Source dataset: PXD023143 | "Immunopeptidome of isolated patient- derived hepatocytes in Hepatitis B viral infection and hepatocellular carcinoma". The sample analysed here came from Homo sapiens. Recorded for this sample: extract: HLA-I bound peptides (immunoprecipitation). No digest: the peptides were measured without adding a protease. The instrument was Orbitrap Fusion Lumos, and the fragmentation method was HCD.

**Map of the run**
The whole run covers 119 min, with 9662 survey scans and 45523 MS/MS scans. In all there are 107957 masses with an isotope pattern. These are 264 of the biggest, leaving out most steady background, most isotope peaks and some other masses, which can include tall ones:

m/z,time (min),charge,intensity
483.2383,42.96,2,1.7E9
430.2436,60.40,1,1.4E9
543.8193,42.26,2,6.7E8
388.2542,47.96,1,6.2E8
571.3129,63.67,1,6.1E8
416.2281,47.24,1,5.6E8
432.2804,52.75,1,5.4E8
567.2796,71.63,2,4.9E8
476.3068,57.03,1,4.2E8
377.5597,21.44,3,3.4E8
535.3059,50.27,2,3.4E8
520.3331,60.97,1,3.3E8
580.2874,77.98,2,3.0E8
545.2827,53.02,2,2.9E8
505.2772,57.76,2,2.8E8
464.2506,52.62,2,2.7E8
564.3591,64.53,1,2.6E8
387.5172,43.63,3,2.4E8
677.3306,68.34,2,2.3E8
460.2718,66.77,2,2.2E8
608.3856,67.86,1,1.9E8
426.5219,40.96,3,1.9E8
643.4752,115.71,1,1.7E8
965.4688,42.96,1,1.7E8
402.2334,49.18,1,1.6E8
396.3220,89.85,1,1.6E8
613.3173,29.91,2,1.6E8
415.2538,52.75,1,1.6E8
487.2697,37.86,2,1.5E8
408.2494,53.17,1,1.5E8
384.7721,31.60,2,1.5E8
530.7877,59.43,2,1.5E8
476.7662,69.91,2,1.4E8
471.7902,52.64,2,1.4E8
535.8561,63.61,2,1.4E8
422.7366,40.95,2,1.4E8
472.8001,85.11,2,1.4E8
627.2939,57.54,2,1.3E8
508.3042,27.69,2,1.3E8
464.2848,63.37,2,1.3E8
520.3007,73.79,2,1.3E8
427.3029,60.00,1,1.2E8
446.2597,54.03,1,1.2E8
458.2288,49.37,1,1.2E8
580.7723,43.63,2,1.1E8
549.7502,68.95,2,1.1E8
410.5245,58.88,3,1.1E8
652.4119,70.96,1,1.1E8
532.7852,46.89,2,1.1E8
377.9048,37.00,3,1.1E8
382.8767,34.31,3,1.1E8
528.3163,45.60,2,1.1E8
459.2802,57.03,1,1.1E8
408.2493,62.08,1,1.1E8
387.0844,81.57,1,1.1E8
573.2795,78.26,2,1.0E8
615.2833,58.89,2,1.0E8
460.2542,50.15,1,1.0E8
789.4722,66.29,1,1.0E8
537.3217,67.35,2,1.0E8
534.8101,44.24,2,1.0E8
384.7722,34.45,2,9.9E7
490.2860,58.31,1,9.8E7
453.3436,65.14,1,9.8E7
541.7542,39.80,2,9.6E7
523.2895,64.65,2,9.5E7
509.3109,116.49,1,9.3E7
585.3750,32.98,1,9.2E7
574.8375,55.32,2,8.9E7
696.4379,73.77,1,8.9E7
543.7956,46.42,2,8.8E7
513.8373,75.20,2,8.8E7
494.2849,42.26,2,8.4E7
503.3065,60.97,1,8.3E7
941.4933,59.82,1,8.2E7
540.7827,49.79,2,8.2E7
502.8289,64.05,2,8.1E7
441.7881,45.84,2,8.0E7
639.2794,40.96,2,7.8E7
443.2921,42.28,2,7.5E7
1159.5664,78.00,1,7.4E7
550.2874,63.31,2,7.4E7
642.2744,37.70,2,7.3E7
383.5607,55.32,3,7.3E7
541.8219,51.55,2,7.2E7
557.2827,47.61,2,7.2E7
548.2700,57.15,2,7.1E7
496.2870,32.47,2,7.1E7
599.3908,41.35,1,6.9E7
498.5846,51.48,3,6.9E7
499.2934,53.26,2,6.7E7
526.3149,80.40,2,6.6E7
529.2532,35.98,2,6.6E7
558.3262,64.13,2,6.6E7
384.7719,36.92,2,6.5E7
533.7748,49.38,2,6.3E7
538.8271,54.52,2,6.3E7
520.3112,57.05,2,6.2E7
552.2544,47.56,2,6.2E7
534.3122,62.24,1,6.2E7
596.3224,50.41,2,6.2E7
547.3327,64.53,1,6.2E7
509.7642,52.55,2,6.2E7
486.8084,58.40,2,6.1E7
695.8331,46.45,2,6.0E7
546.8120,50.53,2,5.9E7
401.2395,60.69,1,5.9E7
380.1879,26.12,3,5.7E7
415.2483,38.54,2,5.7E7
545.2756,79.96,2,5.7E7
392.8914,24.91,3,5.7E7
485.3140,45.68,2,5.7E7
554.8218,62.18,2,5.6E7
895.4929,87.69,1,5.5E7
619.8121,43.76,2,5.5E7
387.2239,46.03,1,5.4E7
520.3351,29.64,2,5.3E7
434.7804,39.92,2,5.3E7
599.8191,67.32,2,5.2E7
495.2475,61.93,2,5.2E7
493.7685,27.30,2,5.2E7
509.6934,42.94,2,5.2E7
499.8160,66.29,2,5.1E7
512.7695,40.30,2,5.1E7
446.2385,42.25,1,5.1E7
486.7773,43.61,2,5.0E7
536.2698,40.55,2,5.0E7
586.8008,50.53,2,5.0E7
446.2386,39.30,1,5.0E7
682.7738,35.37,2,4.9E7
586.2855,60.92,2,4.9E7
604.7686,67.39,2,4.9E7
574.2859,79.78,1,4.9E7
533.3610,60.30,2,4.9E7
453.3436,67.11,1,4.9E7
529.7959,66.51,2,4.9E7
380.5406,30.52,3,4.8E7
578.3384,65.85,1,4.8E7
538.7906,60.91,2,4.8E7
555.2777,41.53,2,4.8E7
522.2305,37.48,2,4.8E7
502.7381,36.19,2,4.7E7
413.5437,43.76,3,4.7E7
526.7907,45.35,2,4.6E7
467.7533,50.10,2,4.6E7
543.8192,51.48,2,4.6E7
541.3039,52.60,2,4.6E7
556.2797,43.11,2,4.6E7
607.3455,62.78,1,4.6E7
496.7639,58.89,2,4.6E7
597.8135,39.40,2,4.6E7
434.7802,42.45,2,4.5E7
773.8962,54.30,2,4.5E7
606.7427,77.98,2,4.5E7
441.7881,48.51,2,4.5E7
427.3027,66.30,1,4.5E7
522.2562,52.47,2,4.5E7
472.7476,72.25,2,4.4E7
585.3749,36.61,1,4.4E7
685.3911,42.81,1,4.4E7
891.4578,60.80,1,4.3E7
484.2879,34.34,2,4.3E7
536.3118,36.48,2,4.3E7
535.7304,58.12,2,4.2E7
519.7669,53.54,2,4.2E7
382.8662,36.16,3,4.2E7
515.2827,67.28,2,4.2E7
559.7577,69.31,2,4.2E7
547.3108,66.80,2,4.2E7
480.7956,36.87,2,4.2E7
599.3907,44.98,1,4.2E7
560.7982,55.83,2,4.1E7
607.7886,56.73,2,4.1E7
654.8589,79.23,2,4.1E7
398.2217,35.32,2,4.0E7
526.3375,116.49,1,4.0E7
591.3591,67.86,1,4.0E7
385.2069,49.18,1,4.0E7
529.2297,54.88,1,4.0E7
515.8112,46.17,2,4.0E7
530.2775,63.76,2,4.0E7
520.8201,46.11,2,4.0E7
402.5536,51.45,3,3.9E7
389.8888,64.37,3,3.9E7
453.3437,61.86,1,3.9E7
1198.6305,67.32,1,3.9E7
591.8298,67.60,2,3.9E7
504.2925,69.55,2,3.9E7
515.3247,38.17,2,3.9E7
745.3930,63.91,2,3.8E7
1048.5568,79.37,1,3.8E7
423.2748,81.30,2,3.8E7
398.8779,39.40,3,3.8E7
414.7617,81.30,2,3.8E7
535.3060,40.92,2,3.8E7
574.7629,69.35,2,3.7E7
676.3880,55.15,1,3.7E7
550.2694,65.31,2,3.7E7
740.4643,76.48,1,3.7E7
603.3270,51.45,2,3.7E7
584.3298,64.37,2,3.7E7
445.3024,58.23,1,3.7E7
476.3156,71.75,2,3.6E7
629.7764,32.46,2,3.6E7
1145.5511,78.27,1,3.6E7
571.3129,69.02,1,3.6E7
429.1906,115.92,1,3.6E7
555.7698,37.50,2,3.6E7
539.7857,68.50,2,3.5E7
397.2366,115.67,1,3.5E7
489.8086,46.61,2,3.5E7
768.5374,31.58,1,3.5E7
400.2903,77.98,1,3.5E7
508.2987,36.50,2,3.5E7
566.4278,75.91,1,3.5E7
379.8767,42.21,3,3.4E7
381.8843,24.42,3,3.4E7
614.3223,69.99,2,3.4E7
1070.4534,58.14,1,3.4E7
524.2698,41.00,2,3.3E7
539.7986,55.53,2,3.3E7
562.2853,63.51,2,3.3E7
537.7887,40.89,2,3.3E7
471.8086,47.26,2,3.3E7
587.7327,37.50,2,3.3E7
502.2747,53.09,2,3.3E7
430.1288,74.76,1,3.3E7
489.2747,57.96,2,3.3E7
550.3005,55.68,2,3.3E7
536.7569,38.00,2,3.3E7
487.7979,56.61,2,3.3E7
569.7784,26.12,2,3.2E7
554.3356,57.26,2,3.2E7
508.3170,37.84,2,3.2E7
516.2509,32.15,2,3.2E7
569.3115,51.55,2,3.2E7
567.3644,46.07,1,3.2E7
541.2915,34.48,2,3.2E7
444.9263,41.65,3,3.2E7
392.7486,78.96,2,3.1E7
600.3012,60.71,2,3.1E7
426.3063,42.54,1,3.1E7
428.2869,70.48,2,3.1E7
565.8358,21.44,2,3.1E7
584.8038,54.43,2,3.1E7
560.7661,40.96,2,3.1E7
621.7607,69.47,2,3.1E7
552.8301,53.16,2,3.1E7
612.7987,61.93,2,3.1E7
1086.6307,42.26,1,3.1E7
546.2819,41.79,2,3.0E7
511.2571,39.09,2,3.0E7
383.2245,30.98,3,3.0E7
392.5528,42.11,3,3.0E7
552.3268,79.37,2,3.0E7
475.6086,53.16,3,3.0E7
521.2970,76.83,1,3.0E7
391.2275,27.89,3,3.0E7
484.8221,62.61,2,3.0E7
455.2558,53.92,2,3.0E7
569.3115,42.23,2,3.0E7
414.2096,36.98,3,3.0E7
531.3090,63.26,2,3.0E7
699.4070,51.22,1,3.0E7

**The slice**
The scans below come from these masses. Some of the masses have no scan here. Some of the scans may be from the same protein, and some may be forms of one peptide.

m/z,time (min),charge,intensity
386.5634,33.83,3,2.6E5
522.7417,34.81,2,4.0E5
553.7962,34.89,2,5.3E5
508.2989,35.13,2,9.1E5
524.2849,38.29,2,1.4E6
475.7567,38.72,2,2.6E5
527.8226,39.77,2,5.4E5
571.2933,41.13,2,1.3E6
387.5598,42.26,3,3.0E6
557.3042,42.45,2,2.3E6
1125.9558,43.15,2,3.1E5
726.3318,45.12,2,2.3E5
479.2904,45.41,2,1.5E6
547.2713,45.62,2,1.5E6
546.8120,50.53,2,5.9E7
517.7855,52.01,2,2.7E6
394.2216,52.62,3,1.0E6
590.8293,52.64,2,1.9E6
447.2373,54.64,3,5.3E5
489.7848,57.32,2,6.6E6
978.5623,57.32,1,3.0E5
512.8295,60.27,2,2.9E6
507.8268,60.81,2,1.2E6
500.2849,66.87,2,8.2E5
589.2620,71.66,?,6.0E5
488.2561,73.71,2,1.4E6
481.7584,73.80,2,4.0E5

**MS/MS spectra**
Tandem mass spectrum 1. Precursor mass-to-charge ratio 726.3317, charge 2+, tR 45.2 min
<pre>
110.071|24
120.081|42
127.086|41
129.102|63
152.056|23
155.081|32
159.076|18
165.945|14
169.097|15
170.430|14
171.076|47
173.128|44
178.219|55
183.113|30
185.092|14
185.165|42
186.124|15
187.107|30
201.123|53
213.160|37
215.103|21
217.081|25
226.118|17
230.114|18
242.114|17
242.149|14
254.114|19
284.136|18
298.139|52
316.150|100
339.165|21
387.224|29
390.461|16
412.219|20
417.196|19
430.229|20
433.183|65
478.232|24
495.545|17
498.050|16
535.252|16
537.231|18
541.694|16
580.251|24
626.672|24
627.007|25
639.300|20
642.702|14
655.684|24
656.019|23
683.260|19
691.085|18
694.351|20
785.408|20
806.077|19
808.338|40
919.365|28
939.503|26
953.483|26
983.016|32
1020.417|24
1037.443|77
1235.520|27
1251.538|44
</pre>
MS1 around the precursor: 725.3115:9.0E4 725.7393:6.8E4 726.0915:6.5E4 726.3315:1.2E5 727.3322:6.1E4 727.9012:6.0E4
Best hit: VTDVTQNNFHNY
Match confidence: 0.99
Ion assignments: y3 433.183 | y4 580.251 | y6 808.338 | y8 1037.443 | y10 1251.538 | b2 201.123 | b3 316.150 | y7-NH3 919.365 | y8-NH3 1020.417 | b2-H2O 183.113 | b3-H2O 298.139 | a2 173.128 | internal TDVT 417.196 | immonium H 110.071 | immonium F 120.081

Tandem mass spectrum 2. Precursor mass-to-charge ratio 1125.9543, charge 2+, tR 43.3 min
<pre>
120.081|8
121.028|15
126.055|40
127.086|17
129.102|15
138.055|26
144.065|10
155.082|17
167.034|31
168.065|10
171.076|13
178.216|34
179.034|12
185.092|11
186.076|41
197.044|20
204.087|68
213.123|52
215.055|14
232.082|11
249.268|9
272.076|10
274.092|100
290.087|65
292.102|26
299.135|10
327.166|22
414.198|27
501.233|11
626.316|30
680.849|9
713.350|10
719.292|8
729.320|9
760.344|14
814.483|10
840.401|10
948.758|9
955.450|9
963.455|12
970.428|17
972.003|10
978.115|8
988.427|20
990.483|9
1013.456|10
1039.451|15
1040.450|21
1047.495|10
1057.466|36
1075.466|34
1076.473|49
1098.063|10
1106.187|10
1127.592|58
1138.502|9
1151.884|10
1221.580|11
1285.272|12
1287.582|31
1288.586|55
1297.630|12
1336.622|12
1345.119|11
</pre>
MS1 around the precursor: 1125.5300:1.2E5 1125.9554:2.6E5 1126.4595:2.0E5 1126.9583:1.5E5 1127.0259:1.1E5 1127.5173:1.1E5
Best hit: no reliable match

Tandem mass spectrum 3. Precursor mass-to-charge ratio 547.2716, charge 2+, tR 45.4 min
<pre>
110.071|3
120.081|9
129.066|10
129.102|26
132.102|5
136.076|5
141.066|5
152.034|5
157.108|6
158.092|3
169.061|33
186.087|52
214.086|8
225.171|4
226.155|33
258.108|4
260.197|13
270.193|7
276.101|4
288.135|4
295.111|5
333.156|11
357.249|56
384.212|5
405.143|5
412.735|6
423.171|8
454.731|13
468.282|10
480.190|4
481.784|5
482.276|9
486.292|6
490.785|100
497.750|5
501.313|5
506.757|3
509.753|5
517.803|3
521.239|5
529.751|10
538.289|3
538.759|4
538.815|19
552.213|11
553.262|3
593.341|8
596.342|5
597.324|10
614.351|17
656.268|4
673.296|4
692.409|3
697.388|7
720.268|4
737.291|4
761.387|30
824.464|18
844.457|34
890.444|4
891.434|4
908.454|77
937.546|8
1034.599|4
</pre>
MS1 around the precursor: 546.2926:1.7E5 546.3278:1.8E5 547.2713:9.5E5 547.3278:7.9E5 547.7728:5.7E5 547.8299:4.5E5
Best hit: GQFM[+15.9949]QEPKI
Match confidence: 0.99
Ion assignments: y1 132.102 | y2 260.197 | y3 357.249 | y4 486.292 | y5 614.351 | y6 761.387 | y7 908.454 | y7 2+ 454.731 | b2 186.087 | b3 333.156 | b4 480.190 | b6 737.291 | y4-H2O 468.282 | y5-H2O 596.342 | y5-NH3 597.324 | y6-CH4SO 697.388 | y7-CH4SO 844.457 | y7-H2O 890.444 | y7-NH3 891.434 | y8-H2O 2+ 509.753 | b2-NH3 169.061 | b6-CH4SO 673.296 | b6-NH3 720.268 | a2 158.092 | p-NH3 2+ 538.759 | internal PK 226.155 | internal QE 258.108 | internal M[+15.9949]Q 276.101 | internal FM[+15.9949] 295.111 | internal M[+15.9949]QE 405.143 | internal QFM[+15.9949] 423.171 | internal FM[+15.9949]QE 552.213 | immonium F 120.081

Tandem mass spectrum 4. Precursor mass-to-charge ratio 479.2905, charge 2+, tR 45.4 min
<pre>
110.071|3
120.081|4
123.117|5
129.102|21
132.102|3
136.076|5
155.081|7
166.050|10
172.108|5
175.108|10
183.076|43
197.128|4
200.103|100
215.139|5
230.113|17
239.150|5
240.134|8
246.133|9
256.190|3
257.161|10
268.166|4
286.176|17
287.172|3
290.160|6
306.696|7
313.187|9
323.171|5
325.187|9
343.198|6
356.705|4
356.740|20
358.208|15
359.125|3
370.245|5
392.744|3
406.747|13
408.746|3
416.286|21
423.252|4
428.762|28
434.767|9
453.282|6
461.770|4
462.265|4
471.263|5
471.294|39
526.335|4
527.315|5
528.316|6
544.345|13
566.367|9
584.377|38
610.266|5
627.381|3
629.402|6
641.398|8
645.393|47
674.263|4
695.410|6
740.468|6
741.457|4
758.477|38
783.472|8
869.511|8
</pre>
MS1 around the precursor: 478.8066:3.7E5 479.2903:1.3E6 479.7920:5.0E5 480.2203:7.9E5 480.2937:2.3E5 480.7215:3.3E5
Best hit: AQITQKIGV
Match confidence: 0.99
Ion assignments: y2 175.108 | y4 416.286 | y5 544.345 | y6 645.393 | y7 758.477 | b2 200.103 | b3 313.187 | b7 783.472 | y5-NH3 527.315 | y6-H2O 627.381 | y7-H2O 740.468 | y7-NH3 741.457 | y8-NH3 869.511 | y8-H2O 2+ 434.767 | b2-NH3 183.076 | a2 172.108 | internal IT-H2O 197.128 | internal IT 215.139 | internal TQ 230.113 | internal QK 257.161 | internal QIT-H2O 325.187 | internal QIT 343.198 | internal TQK 358.208 | internal QKI 370.245 | internal ITQK 471.294

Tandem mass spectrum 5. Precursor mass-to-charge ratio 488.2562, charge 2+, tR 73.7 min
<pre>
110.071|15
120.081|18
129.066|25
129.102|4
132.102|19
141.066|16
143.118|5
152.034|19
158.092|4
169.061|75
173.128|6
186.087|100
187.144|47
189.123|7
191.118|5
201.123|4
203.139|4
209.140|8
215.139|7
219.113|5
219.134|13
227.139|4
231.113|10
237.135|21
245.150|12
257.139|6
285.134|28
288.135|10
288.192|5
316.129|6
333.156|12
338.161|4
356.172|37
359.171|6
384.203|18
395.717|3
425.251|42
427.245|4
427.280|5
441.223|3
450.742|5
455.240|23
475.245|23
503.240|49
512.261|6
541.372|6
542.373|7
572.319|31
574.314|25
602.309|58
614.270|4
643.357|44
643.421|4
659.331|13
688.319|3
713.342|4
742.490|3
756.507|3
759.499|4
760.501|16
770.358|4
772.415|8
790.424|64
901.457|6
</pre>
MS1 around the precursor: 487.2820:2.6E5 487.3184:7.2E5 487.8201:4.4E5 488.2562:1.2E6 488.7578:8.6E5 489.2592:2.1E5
Best hit: GQFAFHVGL
Match confidence: 0.99
Ion assignments: y1 132.102 | y2 189.123 | y3 288.192 | y4 425.251 | y5 572.319 | y6 643.357 | y7 790.424 | y7 2+ 395.717 | b2 186.087 | b3 333.156 | b6 688.319 | y8-NH3 901.457 | b2-NH3 169.061 | b3-NH3 316.129 | b7-NH3 770.358 | a2 158.092 | internal FA-CO 191.118 | internal HV-CO 209.140 | internal FA 219.113 | internal HV 237.135 | internal FH-CO 257.139 | internal FH 285.134 | internal AFH 356.172 | internal FHV 384.203 | internal FHVG 441.223 | internal AFHV 455.240 | internal FAFH 503.240 | immonium H 110.071 | immonium F 120.081

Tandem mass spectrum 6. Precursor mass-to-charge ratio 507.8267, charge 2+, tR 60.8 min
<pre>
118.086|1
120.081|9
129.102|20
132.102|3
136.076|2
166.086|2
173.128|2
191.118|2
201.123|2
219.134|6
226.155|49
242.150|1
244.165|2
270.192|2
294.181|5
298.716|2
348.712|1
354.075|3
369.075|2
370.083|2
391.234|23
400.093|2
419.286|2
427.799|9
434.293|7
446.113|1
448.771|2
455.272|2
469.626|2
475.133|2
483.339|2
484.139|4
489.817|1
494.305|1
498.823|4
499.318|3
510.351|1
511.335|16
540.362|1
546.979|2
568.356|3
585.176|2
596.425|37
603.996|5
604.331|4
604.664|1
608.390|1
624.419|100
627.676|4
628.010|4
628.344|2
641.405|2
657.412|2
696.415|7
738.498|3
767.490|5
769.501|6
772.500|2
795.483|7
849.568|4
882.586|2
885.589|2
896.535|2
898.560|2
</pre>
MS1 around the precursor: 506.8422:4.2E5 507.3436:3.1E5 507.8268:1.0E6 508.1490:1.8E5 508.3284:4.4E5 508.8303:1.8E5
Best hit: IRAGLIPKF
Match confidence: 0.99
Ion assignments: y1 166.086 | y2 294.181 | y3 391.234 | b2 270.192 | b5 511.335 | b6 624.419 | b8 849.568 | b4-NH3 2+ 191.118 | b5-NH3 494.305 | a5 483.339 | a6 596.425 | p-H2O 2+ 498.823 | p-NH3 2+ 499.318 | internal PK 226.155 | internal AGL 242.150 | immonium F 120.081

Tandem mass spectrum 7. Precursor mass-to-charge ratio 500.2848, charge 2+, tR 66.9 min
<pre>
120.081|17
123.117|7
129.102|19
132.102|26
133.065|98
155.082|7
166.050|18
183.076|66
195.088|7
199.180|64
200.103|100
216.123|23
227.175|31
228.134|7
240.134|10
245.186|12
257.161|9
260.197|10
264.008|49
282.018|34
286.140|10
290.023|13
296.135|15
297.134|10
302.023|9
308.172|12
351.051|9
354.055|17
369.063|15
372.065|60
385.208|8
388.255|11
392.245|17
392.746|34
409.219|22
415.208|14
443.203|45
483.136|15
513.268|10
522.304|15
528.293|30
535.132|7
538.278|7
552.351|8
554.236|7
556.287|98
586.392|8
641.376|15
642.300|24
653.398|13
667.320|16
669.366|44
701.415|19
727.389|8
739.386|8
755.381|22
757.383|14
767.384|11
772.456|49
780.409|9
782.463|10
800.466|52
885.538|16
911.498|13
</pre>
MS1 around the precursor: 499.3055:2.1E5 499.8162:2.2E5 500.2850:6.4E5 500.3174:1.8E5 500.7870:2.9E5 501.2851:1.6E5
Best hit: AQFTGHIIL
Match confidence: 0.99
Ion assignments: y1 132.102 | y2 245.186 | y5 552.351 | y6 653.398 | y7 800.466 | b2 200.103 | b6 642.300 | b7 755.381 | y2-H2O 227.175 | y7-H2O 782.463 | y8-NH3 911.498 | b2-NH3 183.076 | a7 727.389 | internal TGH 296.135 | internal GHI 308.172 | internal TGHI 409.219 | internal FTGH 443.203 | immonium F 120.081

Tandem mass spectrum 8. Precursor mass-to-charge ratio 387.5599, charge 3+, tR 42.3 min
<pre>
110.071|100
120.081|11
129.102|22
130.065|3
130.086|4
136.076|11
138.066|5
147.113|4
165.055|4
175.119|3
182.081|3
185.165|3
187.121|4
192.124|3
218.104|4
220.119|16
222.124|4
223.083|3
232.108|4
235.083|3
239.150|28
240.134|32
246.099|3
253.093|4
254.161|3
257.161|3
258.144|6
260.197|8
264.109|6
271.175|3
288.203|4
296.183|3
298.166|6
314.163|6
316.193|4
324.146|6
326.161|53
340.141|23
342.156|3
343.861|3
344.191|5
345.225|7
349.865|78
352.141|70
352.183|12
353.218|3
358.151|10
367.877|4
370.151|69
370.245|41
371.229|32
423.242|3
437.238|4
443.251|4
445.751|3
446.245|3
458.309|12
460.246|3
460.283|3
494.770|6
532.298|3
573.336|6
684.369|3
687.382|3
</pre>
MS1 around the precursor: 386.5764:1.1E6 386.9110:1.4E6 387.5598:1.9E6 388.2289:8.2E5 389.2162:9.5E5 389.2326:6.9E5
Best hit: RRFQDAVRL
Match confidence: 0.90
Ion assignments: y2 288.203 | y4 458.309 | y5 573.336 | b3 460.283 | b5 2+ 352.183 | b7 2+ 437.238 | y2-NH3 271.175 | y3-NH3 370.245 | y6-NH3 684.369 | b2-NH3 296.183 | b3-NH3 443.251 | immonium F 120.081

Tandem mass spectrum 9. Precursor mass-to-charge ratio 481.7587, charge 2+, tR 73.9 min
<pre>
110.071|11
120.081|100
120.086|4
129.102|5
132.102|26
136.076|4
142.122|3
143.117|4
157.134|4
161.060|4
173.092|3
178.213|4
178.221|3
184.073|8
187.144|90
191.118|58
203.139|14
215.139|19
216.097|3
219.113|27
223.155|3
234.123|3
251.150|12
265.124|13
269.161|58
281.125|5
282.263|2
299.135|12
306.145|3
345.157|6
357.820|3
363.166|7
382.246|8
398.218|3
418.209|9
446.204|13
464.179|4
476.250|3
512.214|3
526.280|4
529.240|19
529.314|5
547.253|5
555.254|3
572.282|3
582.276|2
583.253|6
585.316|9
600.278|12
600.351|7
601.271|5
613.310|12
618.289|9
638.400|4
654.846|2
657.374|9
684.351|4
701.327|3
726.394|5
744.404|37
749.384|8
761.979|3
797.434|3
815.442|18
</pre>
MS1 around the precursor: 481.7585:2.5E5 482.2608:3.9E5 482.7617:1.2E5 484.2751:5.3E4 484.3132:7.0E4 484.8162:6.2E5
Best hit: FASGAFLHI
Match confidence: 0.99
Ion assignments: y1 132.102 | y2 269.161 | y3 382.246 | y4 529.314 | y5 600.351 | y6 657.374 | y7 744.404 | y8 815.442 | b2 219.113 | b3 306.145 | b4 363.166 | y2-H2O 251.150 | y7-H2O 726.394 | y8-H2O 797.434 | b4-H2O 345.157 | a2 191.118 | internal ASG 216.097 | internal FLH 398.218 | immonium H 110.071 | immonium F 120.081

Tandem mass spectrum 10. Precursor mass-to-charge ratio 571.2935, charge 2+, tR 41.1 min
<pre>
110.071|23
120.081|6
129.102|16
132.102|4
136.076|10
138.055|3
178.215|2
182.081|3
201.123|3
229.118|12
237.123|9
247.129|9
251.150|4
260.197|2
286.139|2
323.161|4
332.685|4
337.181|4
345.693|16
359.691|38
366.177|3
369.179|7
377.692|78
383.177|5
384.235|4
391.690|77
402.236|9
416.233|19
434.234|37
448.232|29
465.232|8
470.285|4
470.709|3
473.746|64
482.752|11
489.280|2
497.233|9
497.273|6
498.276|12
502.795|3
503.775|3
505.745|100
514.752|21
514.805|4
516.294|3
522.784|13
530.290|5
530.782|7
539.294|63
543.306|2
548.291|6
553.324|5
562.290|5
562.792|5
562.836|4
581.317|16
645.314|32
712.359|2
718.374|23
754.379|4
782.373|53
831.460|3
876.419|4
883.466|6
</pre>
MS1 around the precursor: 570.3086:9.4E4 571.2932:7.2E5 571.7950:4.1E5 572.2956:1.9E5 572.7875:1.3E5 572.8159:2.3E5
Best hit: RINNM[+15.9949]HLDI
Match confidence: 0.99
Ion assignments: y1 132.102 | y2 247.129 | y4 497.273 | b3 384.235 | b4 498.276 | b5 645.314 | b5 2+ 323.161 | b6 782.373 | b6 2+ 391.690 | b7 2+ 448.232 | b8 2+ 505.745 | y2-H2O 229.118 | b5-CH4SO 581.317 | b6-CH4SO 718.374 | b6-NH3 2+ 383.177 | b7-CH4SO 831.460 | b8-NH3 2+ 497.233 | a4 470.285 | a6 754.379 | p-CH4SO 2+ 539.294 | p-H2O 2+ 562.290 | internal HL 251.150 | internal HLD 366.177 | immonium H 110.071 | p-H2O 2+ isotope 562.792

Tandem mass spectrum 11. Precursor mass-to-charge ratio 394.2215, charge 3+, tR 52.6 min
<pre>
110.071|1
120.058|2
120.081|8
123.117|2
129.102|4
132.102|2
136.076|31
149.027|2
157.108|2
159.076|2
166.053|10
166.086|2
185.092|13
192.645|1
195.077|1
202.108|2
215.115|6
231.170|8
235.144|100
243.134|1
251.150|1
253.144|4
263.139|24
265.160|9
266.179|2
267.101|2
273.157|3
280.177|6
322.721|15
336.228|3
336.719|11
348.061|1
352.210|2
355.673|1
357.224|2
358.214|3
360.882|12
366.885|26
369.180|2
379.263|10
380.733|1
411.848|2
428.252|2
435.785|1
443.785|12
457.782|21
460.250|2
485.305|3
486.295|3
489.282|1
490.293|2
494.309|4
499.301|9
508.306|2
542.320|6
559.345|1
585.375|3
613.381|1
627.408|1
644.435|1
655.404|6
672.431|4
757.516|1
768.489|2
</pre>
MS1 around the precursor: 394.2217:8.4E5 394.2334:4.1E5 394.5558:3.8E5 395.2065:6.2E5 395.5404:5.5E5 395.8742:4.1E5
Best hit: RRVFIIETM[+15.9949]
Match confidence: 0.99
Ion assignments: y1 166.053 | y2 267.101 | b2 2+ 157.108 | b4 559.345 | b4 2+ 280.177 | b5 672.431 | b5 2+ 336.719 | b7 2+ 457.782 | b8 2+ 508.306 | b4-NH3 542.320 | b5-NH3 655.404 | b6-NH3 768.489 | b8-H2O 2+ 499.301 | a5 644.435 | immonium F 120.081

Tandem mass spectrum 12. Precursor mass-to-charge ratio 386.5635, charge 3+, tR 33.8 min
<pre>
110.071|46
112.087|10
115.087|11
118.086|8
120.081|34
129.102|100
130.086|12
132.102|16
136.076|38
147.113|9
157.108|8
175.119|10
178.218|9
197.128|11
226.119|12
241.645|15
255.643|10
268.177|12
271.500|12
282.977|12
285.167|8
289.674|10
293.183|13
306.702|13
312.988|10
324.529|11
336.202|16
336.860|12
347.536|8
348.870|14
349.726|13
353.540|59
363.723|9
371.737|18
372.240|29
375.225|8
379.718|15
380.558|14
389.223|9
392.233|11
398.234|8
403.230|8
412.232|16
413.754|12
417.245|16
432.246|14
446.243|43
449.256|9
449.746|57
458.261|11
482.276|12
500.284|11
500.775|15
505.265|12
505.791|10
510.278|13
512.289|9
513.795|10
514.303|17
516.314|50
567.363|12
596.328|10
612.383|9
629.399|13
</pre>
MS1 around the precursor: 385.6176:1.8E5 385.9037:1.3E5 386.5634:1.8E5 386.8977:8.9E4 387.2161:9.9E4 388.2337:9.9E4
Best hit: RRSNVLGDKL
Match confidence: 0.99
Ion assignments: y1 132.102 | y3 375.225 | y4 432.246 | b2 2+ 157.108 | b6 2+ 363.723 | b7 2+ 392.233 | b8 2+ 449.746 | b9 2+ 513.795 | b5-NH3 596.328 | p-H2O 3+ 380.558 | immonium R-NH3 112.087

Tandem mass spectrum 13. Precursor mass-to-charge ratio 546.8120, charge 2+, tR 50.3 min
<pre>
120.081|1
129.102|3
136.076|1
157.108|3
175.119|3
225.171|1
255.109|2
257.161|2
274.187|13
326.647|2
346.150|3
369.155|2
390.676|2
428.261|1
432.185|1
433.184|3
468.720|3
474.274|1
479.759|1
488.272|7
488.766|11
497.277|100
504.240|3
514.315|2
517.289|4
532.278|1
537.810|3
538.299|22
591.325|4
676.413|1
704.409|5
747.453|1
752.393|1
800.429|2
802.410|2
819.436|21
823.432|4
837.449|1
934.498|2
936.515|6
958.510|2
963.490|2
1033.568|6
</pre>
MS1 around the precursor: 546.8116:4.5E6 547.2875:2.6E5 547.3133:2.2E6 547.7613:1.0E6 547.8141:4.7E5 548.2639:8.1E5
Best hit: RLASYLDRV
Match confidence: 0.99
Ion assignments: y2 274.187 | y6 752.393 | y7 823.432 | y8 936.515 | b4 428.261 | b5 591.325 | b6 704.409 | b7 819.436 | b8 2+ 488.272 | y2-NH3 257.161 | b7-NH3 802.410 | b8-NH3 958.510 | b8-NH3 2+ 479.759 | a6 676.413 | p-H2O 2+ 537.810 | p-NH3 2+ 538.299 | immonium Y 136.076

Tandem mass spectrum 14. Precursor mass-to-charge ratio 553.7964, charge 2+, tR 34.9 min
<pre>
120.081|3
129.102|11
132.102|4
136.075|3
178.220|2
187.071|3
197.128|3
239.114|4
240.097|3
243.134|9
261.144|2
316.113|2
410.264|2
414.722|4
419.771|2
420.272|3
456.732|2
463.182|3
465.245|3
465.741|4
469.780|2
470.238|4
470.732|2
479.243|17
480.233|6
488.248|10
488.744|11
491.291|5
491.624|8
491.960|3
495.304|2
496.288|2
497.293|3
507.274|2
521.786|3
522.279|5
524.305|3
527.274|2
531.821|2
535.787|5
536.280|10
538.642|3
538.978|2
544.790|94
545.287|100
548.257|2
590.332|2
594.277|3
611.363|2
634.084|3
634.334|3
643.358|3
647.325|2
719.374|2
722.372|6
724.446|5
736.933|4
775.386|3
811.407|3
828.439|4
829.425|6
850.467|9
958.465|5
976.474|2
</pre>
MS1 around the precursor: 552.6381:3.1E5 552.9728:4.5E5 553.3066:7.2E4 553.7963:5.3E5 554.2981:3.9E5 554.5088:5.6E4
Best hit: QQKKFGEEI
Match confidence: 0.98
Ion assignments: y1 132.102 | y2 261.144 | y5 594.277 | y6 722.372 | y7 850.467 | b8 2+ 488.248 | y2-H2O 243.134 | b2-H2O 239.114 | b2-NH3 240.097 | b4-H2O 495.304 | b4-NH3 496.288 | b5-NH3 643.358 | b7-H2O 828.439 | b7-NH3 829.425 | b7-H2O 2+ 414.722 | b8-NH3 958.465 | b8-H2O 2+ 479.243 | p-H2O 2+ 544.790 | p-NH3 2+ 545.287 | internal GE 187.071 | internal GEE 316.113 | internal FGEE 463.182 | immonium F 120.081

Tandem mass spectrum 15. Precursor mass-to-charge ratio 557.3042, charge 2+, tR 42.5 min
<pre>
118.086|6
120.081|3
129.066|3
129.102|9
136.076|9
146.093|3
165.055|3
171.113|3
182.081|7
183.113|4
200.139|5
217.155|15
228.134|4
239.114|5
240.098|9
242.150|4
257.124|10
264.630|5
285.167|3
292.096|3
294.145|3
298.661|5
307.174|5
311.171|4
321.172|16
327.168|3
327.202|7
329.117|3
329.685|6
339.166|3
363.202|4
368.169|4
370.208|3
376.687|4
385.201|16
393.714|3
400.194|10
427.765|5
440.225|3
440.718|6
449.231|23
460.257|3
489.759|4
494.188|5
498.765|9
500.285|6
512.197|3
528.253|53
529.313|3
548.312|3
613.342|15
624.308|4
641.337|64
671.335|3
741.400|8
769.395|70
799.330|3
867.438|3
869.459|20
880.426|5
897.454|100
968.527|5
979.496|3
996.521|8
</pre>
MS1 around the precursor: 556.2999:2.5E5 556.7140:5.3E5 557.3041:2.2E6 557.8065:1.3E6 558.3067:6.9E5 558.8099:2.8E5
Best hit: RQDQIQQVV
Match confidence: 0.99
Ion assignments: y1 118.086 | y2 217.155 | b2 285.167 | b3 400.194 | b4 528.253 | b4 2+ 264.630 | b5 641.337 | b5 2+ 321.172 | b6 769.395 | b6 2+ 385.201 | b7 897.454 | b7 2+ 449.231 | b8 996.521 | b8 2+ 498.765 | y3-H2O 327.202 | b5-NH3 624.308 | b6-NH3 2+ 376.687 | b7-NH3 880.426 | b7-H2O 2+ 440.225 | b7-NH3 2+ 440.718 | b8-NH3 979.496 | b8-H2O 2+ 489.759 | a5 613.342 | a6 741.400 | a7 869.459 | a8 968.527 | internal QV-CO 200.139 | internal QV 228.134 | internal QI 242.150 | internal QQ 257.124 | internal QIQ 370.208

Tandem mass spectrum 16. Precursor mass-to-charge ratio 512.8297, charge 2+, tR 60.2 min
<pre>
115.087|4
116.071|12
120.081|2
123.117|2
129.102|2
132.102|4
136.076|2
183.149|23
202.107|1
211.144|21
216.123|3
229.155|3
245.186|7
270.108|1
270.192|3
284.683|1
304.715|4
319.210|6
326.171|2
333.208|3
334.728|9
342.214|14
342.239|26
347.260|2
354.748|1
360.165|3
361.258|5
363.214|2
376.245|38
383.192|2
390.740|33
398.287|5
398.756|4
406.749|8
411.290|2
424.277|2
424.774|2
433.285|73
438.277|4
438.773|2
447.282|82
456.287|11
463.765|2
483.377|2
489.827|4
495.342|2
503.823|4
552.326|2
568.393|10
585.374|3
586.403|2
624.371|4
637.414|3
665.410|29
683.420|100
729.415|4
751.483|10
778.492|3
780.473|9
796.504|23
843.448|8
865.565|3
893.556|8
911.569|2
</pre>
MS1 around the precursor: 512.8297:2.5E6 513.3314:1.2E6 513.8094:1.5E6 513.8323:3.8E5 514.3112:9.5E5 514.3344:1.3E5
Best hit: RIKIGDPLL
Match confidence: 0.70
Other candidates: LRKGEVLPL (0.25)
Ion assignments, assuming the first: y1 132.102 | y2 245.186 | y3 342.239 | b2 270.192 | b3 398.287 | b5 568.393 | b6 683.420 | b6 2+ 342.214 | b7 780.473 | b7 2+ 390.740 | b8 893.556 | b8 2+ 447.282 | b6-H2O 665.410 | b6-H2O 2+ 333.208 | b8-H2O 2+ 438.277 | b8-NH3 2+ 438.773 | a8 865.565 | p-H2O 2+ 503.823 | internal PL-CO 183.149 | internal PL 211.144 | internal GDP 270.108 | internal DPL 326.171 | internal IGDP 383.192

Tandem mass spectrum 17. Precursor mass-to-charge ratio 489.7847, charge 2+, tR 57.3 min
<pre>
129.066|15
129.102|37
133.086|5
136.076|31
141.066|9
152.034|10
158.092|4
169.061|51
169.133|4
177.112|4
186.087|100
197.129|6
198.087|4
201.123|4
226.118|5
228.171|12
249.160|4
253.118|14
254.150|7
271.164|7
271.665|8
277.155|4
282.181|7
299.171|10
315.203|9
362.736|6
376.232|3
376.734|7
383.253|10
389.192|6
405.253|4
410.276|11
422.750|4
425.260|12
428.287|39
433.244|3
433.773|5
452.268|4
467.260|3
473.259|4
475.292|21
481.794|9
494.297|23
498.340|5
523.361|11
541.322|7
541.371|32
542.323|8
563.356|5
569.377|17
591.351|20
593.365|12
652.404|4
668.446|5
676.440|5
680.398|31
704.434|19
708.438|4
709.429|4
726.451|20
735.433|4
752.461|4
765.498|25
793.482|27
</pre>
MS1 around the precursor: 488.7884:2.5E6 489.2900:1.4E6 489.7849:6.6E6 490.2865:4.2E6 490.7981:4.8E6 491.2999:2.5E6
Best hit: GQLSVKLYA
Match confidence: 0.99
Ion assignments: y2 253.118 | y4 494.297 | y5 593.365 | y6 680.398 | y7 793.482 | b2 186.087 | b3 299.171 | b7 726.451 | y8-H2O 2+ 452.268 | b2-NH3 169.061 | b5-H2O 467.260 | b7-H2O 708.438 | b7-NH3 709.429 | a2 158.092 | internal LS 201.123 | internal VK 228.171 | internal LY-CO 249.160 | internal LY 277.155 | internal SVK 315.203 | internal KLY 405.253 | internal LSVK 428.287 | immonium Y 136.076

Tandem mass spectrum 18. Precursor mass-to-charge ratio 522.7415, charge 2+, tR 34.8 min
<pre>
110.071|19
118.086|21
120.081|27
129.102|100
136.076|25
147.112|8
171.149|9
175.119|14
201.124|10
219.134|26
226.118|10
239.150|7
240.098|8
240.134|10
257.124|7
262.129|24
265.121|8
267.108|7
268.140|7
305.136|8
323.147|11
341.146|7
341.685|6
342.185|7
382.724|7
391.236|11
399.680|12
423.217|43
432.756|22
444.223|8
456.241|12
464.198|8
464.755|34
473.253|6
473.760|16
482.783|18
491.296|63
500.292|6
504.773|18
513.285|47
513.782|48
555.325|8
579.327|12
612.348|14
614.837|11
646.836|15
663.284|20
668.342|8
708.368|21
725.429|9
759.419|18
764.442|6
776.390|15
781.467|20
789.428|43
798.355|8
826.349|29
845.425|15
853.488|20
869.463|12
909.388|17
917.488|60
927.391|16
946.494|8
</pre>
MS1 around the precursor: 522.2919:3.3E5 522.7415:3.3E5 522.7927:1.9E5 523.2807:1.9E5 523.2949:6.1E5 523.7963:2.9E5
Best hit: GQHPQDYTV
Match confidence: 0.99
Ion assignments: y1 118.086 | y2 219.134 | b3 323.147 | b6 663.284 | b7 826.349 | b8 927.391 | b8 2+ 464.198 | y2-H2O 201.124 | b3-H2O 305.136 | b8-H2O 909.388 | a7 798.355 | immonium H 110.071 | immonium Y 136.076

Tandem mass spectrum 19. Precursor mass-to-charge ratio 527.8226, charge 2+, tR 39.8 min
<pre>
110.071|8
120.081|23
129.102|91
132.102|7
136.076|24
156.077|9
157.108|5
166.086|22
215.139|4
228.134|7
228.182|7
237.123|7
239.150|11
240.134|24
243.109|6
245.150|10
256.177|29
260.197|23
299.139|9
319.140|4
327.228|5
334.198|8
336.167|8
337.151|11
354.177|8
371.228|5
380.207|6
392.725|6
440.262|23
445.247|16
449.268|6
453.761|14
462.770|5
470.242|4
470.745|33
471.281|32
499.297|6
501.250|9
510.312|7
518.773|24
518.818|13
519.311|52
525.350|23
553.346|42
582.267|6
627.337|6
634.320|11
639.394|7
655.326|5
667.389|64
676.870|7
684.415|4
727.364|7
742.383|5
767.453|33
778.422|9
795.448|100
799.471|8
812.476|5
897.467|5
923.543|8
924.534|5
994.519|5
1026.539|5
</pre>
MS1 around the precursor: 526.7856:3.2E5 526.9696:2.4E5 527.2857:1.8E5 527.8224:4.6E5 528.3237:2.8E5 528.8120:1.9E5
Best hit: RVPSINQKI
Match confidence: 0.99
Ion assignments: y1 132.102 | y2 260.197 | y7 799.471 | b2 256.177 | b4 440.262 | b5 553.346 | b6 667.389 | b6 2+ 334.198 | b7 795.448 | b8 923.543 | y3-NH3 371.228 | b2-NH3 239.150 | b7-NH3 778.422 | b8-NH3 2+ 453.761 | a2 228.182 | a5 525.350 | a6 639.394 | a7 767.453 | p-H2O 2+ 518.818 | p-NH3 2+ 519.311 | internal IN 228.134 | internal NQ 243.109

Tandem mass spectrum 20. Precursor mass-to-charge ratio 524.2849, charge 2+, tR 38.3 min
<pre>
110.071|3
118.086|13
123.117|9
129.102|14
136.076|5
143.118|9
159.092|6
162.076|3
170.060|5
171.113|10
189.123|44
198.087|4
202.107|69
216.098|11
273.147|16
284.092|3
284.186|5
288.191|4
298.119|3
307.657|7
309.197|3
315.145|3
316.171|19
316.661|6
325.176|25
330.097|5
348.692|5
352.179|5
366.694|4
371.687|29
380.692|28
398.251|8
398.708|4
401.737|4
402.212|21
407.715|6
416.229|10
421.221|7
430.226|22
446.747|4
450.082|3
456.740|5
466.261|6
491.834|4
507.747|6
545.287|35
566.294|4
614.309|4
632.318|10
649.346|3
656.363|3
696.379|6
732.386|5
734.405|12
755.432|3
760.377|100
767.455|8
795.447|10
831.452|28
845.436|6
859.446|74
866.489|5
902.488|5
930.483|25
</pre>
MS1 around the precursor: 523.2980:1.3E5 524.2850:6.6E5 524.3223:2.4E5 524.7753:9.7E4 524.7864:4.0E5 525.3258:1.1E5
Best hit: RQLM[+15.9949]SQVAV
Match confidence: 0.98
Ion assignments: y1 118.086 | y2 189.123 | y3 288.191 | b3 398.251 | b4 545.287 | b4 2+ 273.147 | b5 632.318 | b5 2+ 316.661 | b6 760.377 | b6 2+ 380.692 | b7 859.446 | b7 2+ 430.226 | b8 930.483 | y2-H2O 171.113 | b5-H2O 614.309 | b5-H2O 2+ 307.657 | b6-CH4SO 696.379 | b6-H2O 2+ 371.687 | b7-CH4SO 795.447 | b7-H2O 2+ 421.221 | b8-CH4SO 866.489 | b8-H2O 2+ 456.740 | a6 732.386 | a7 831.452 | a8 902.488 | internal SQ-H2O 198.087 | internal SQ 216.098

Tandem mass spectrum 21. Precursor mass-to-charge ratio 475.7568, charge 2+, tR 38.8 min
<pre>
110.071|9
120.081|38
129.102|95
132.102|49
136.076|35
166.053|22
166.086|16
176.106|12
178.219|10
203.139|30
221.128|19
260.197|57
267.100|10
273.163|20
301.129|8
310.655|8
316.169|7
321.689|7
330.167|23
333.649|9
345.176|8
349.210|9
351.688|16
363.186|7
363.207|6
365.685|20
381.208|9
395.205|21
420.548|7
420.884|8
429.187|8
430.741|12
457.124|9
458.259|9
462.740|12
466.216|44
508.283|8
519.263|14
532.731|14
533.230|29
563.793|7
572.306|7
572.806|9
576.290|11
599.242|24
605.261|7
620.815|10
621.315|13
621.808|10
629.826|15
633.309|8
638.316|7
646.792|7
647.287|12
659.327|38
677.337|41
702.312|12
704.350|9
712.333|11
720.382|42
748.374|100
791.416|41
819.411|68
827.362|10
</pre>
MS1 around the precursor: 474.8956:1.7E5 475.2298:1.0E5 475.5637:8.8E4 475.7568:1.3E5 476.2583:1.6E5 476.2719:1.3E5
Best hit: RQYAGTAAL
Match confidence: 0.99
Ion assignments: y1 132.102 | y2 203.139 | b4 519.263 | b5 576.290 | b6 677.337 | b7 748.374 | b8 819.411 | b6-H2O 659.327 | b6-H2O 2+ 330.167 | b7-H2O 2+ 365.685 | a7 720.382 | a8 791.416 | immonium Y 136.076

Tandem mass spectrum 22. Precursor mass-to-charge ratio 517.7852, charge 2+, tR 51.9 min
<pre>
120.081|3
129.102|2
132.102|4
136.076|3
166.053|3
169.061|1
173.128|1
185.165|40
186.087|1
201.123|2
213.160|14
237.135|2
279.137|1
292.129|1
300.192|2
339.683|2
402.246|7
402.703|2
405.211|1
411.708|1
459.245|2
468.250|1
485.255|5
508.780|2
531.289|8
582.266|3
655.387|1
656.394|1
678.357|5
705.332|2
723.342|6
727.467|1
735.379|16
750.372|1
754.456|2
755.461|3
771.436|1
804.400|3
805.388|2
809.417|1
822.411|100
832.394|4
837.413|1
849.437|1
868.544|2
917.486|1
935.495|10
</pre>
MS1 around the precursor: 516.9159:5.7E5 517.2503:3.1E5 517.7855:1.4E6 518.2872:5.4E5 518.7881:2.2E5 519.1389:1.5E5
Best hit: VLSGFEQRV
Match confidence: 0.99
Ion assignments: y3 402.246 | y4 531.289 | y5 678.357 | y5 2+ 339.683 | y6 735.379 | y7 822.411 | y7 2+ 411.708 | y8 935.495 | y8 2+ 468.250 | b2 213.160 | b3 300.192 | b8 917.486 | b8 2+ 459.245 | y7-H2O 804.400 | y7-NH3 805.388 | y7-H2O 2+ 402.703 | a2 185.165 | p-H2O 2+ 508.780 | internal LS-CO 173.128 | internal LS 201.123 | internal SGF 292.129 | internal LSGF 405.211 | immonium F 120.081

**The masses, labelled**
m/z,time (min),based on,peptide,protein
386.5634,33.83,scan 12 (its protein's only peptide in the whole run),RRSNVLGDKL,MLF1 (rests on one peptide)
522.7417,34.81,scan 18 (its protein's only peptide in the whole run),GQHPQDYTV,LILRA2 (rests on one peptide)
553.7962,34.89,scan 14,QQKKFGEEI,PDCD6IP
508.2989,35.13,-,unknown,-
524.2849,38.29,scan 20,RQLM[+15.9949]SQVAV,PSMD2
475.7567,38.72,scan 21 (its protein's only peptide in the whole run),RQYAGTAAL,INPP5F (rests on one peptide)
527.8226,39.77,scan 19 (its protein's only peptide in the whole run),RVPSINQKI,RPGR (rests on one peptide)
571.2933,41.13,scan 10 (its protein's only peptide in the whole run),RINNM[+15.9949]HLDI,CYRIA (rests on one peptide)
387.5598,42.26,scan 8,RRFQDAVRL,PFKP
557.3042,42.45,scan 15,RQDQIQQVV,KPNA2
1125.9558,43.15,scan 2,unknown,-
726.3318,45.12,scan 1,VTDVTQNNFHNY,ITIH2
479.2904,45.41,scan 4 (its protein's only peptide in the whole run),AQITQKIGV,ISG15 (rests on one peptide)
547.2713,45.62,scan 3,GQFM[+15.9949]QEPKI,ITIH2
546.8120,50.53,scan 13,RLASYLDRV,KRT18 (or a close relative)
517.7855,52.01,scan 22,VLSGFEQRV,C8G
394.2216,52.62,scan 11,RRVFIIETM[+15.9949],PFKP (or a close relative)
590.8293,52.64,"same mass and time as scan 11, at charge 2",RRVFIIETM[+15.9949],PFKP (or a close relative)
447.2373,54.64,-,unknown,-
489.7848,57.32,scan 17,GQLSVKLYA,C8G
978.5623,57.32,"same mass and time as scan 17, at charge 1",GQLSVKLYA,C8G
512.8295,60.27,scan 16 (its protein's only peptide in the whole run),RIKIGDPLL (uncertain),"ALDH9A1, if the peptide is right (rests on one peptide)"
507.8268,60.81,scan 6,IRAGLIPKF,KPNA2
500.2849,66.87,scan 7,AQFTGHIIL,SELENON
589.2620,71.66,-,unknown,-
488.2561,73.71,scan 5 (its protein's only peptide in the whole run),GQFAFHVGL,GLS2 (or a close relative) (rests on one peptide)
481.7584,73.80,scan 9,FASGAFLHI,PDCD6IP

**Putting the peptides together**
- Scans 1 and 3: 2 peptides of Inter-alpha-trypsin inhibitor heavy chain H2 (ITIH2, P19823). These scans cover residues 510-521 and 861-869 of its 946 residues.
- Scans 6 and 15: 2 peptides of Importin subunit alpha-1 (KPNA2, P52292). These scans cover residues 116-124 and 366-374 of its 529 residues.
- Scans 8 and 11: 2 peptides of ATP-dependent 6-phosphofructokinase, platelet type (PFKP, Q01813). These scans cover residues 374-382 and 575-583 of its 784 residues. 1 of the peptides could also come from a close relative.
- Scans 9 and 14: 2 peptides of Programmed cell death 6-interacting protein (PDCD6IP, Q8WUM4). These scans cover residues 155-163 and 266-274 of its 868 residues.
- Scans 17 and 22: 2 peptides of Complement component C8 gamma chain (C8G, P07360). These scans cover residues 144-152 and 161-169 of its 202 residues.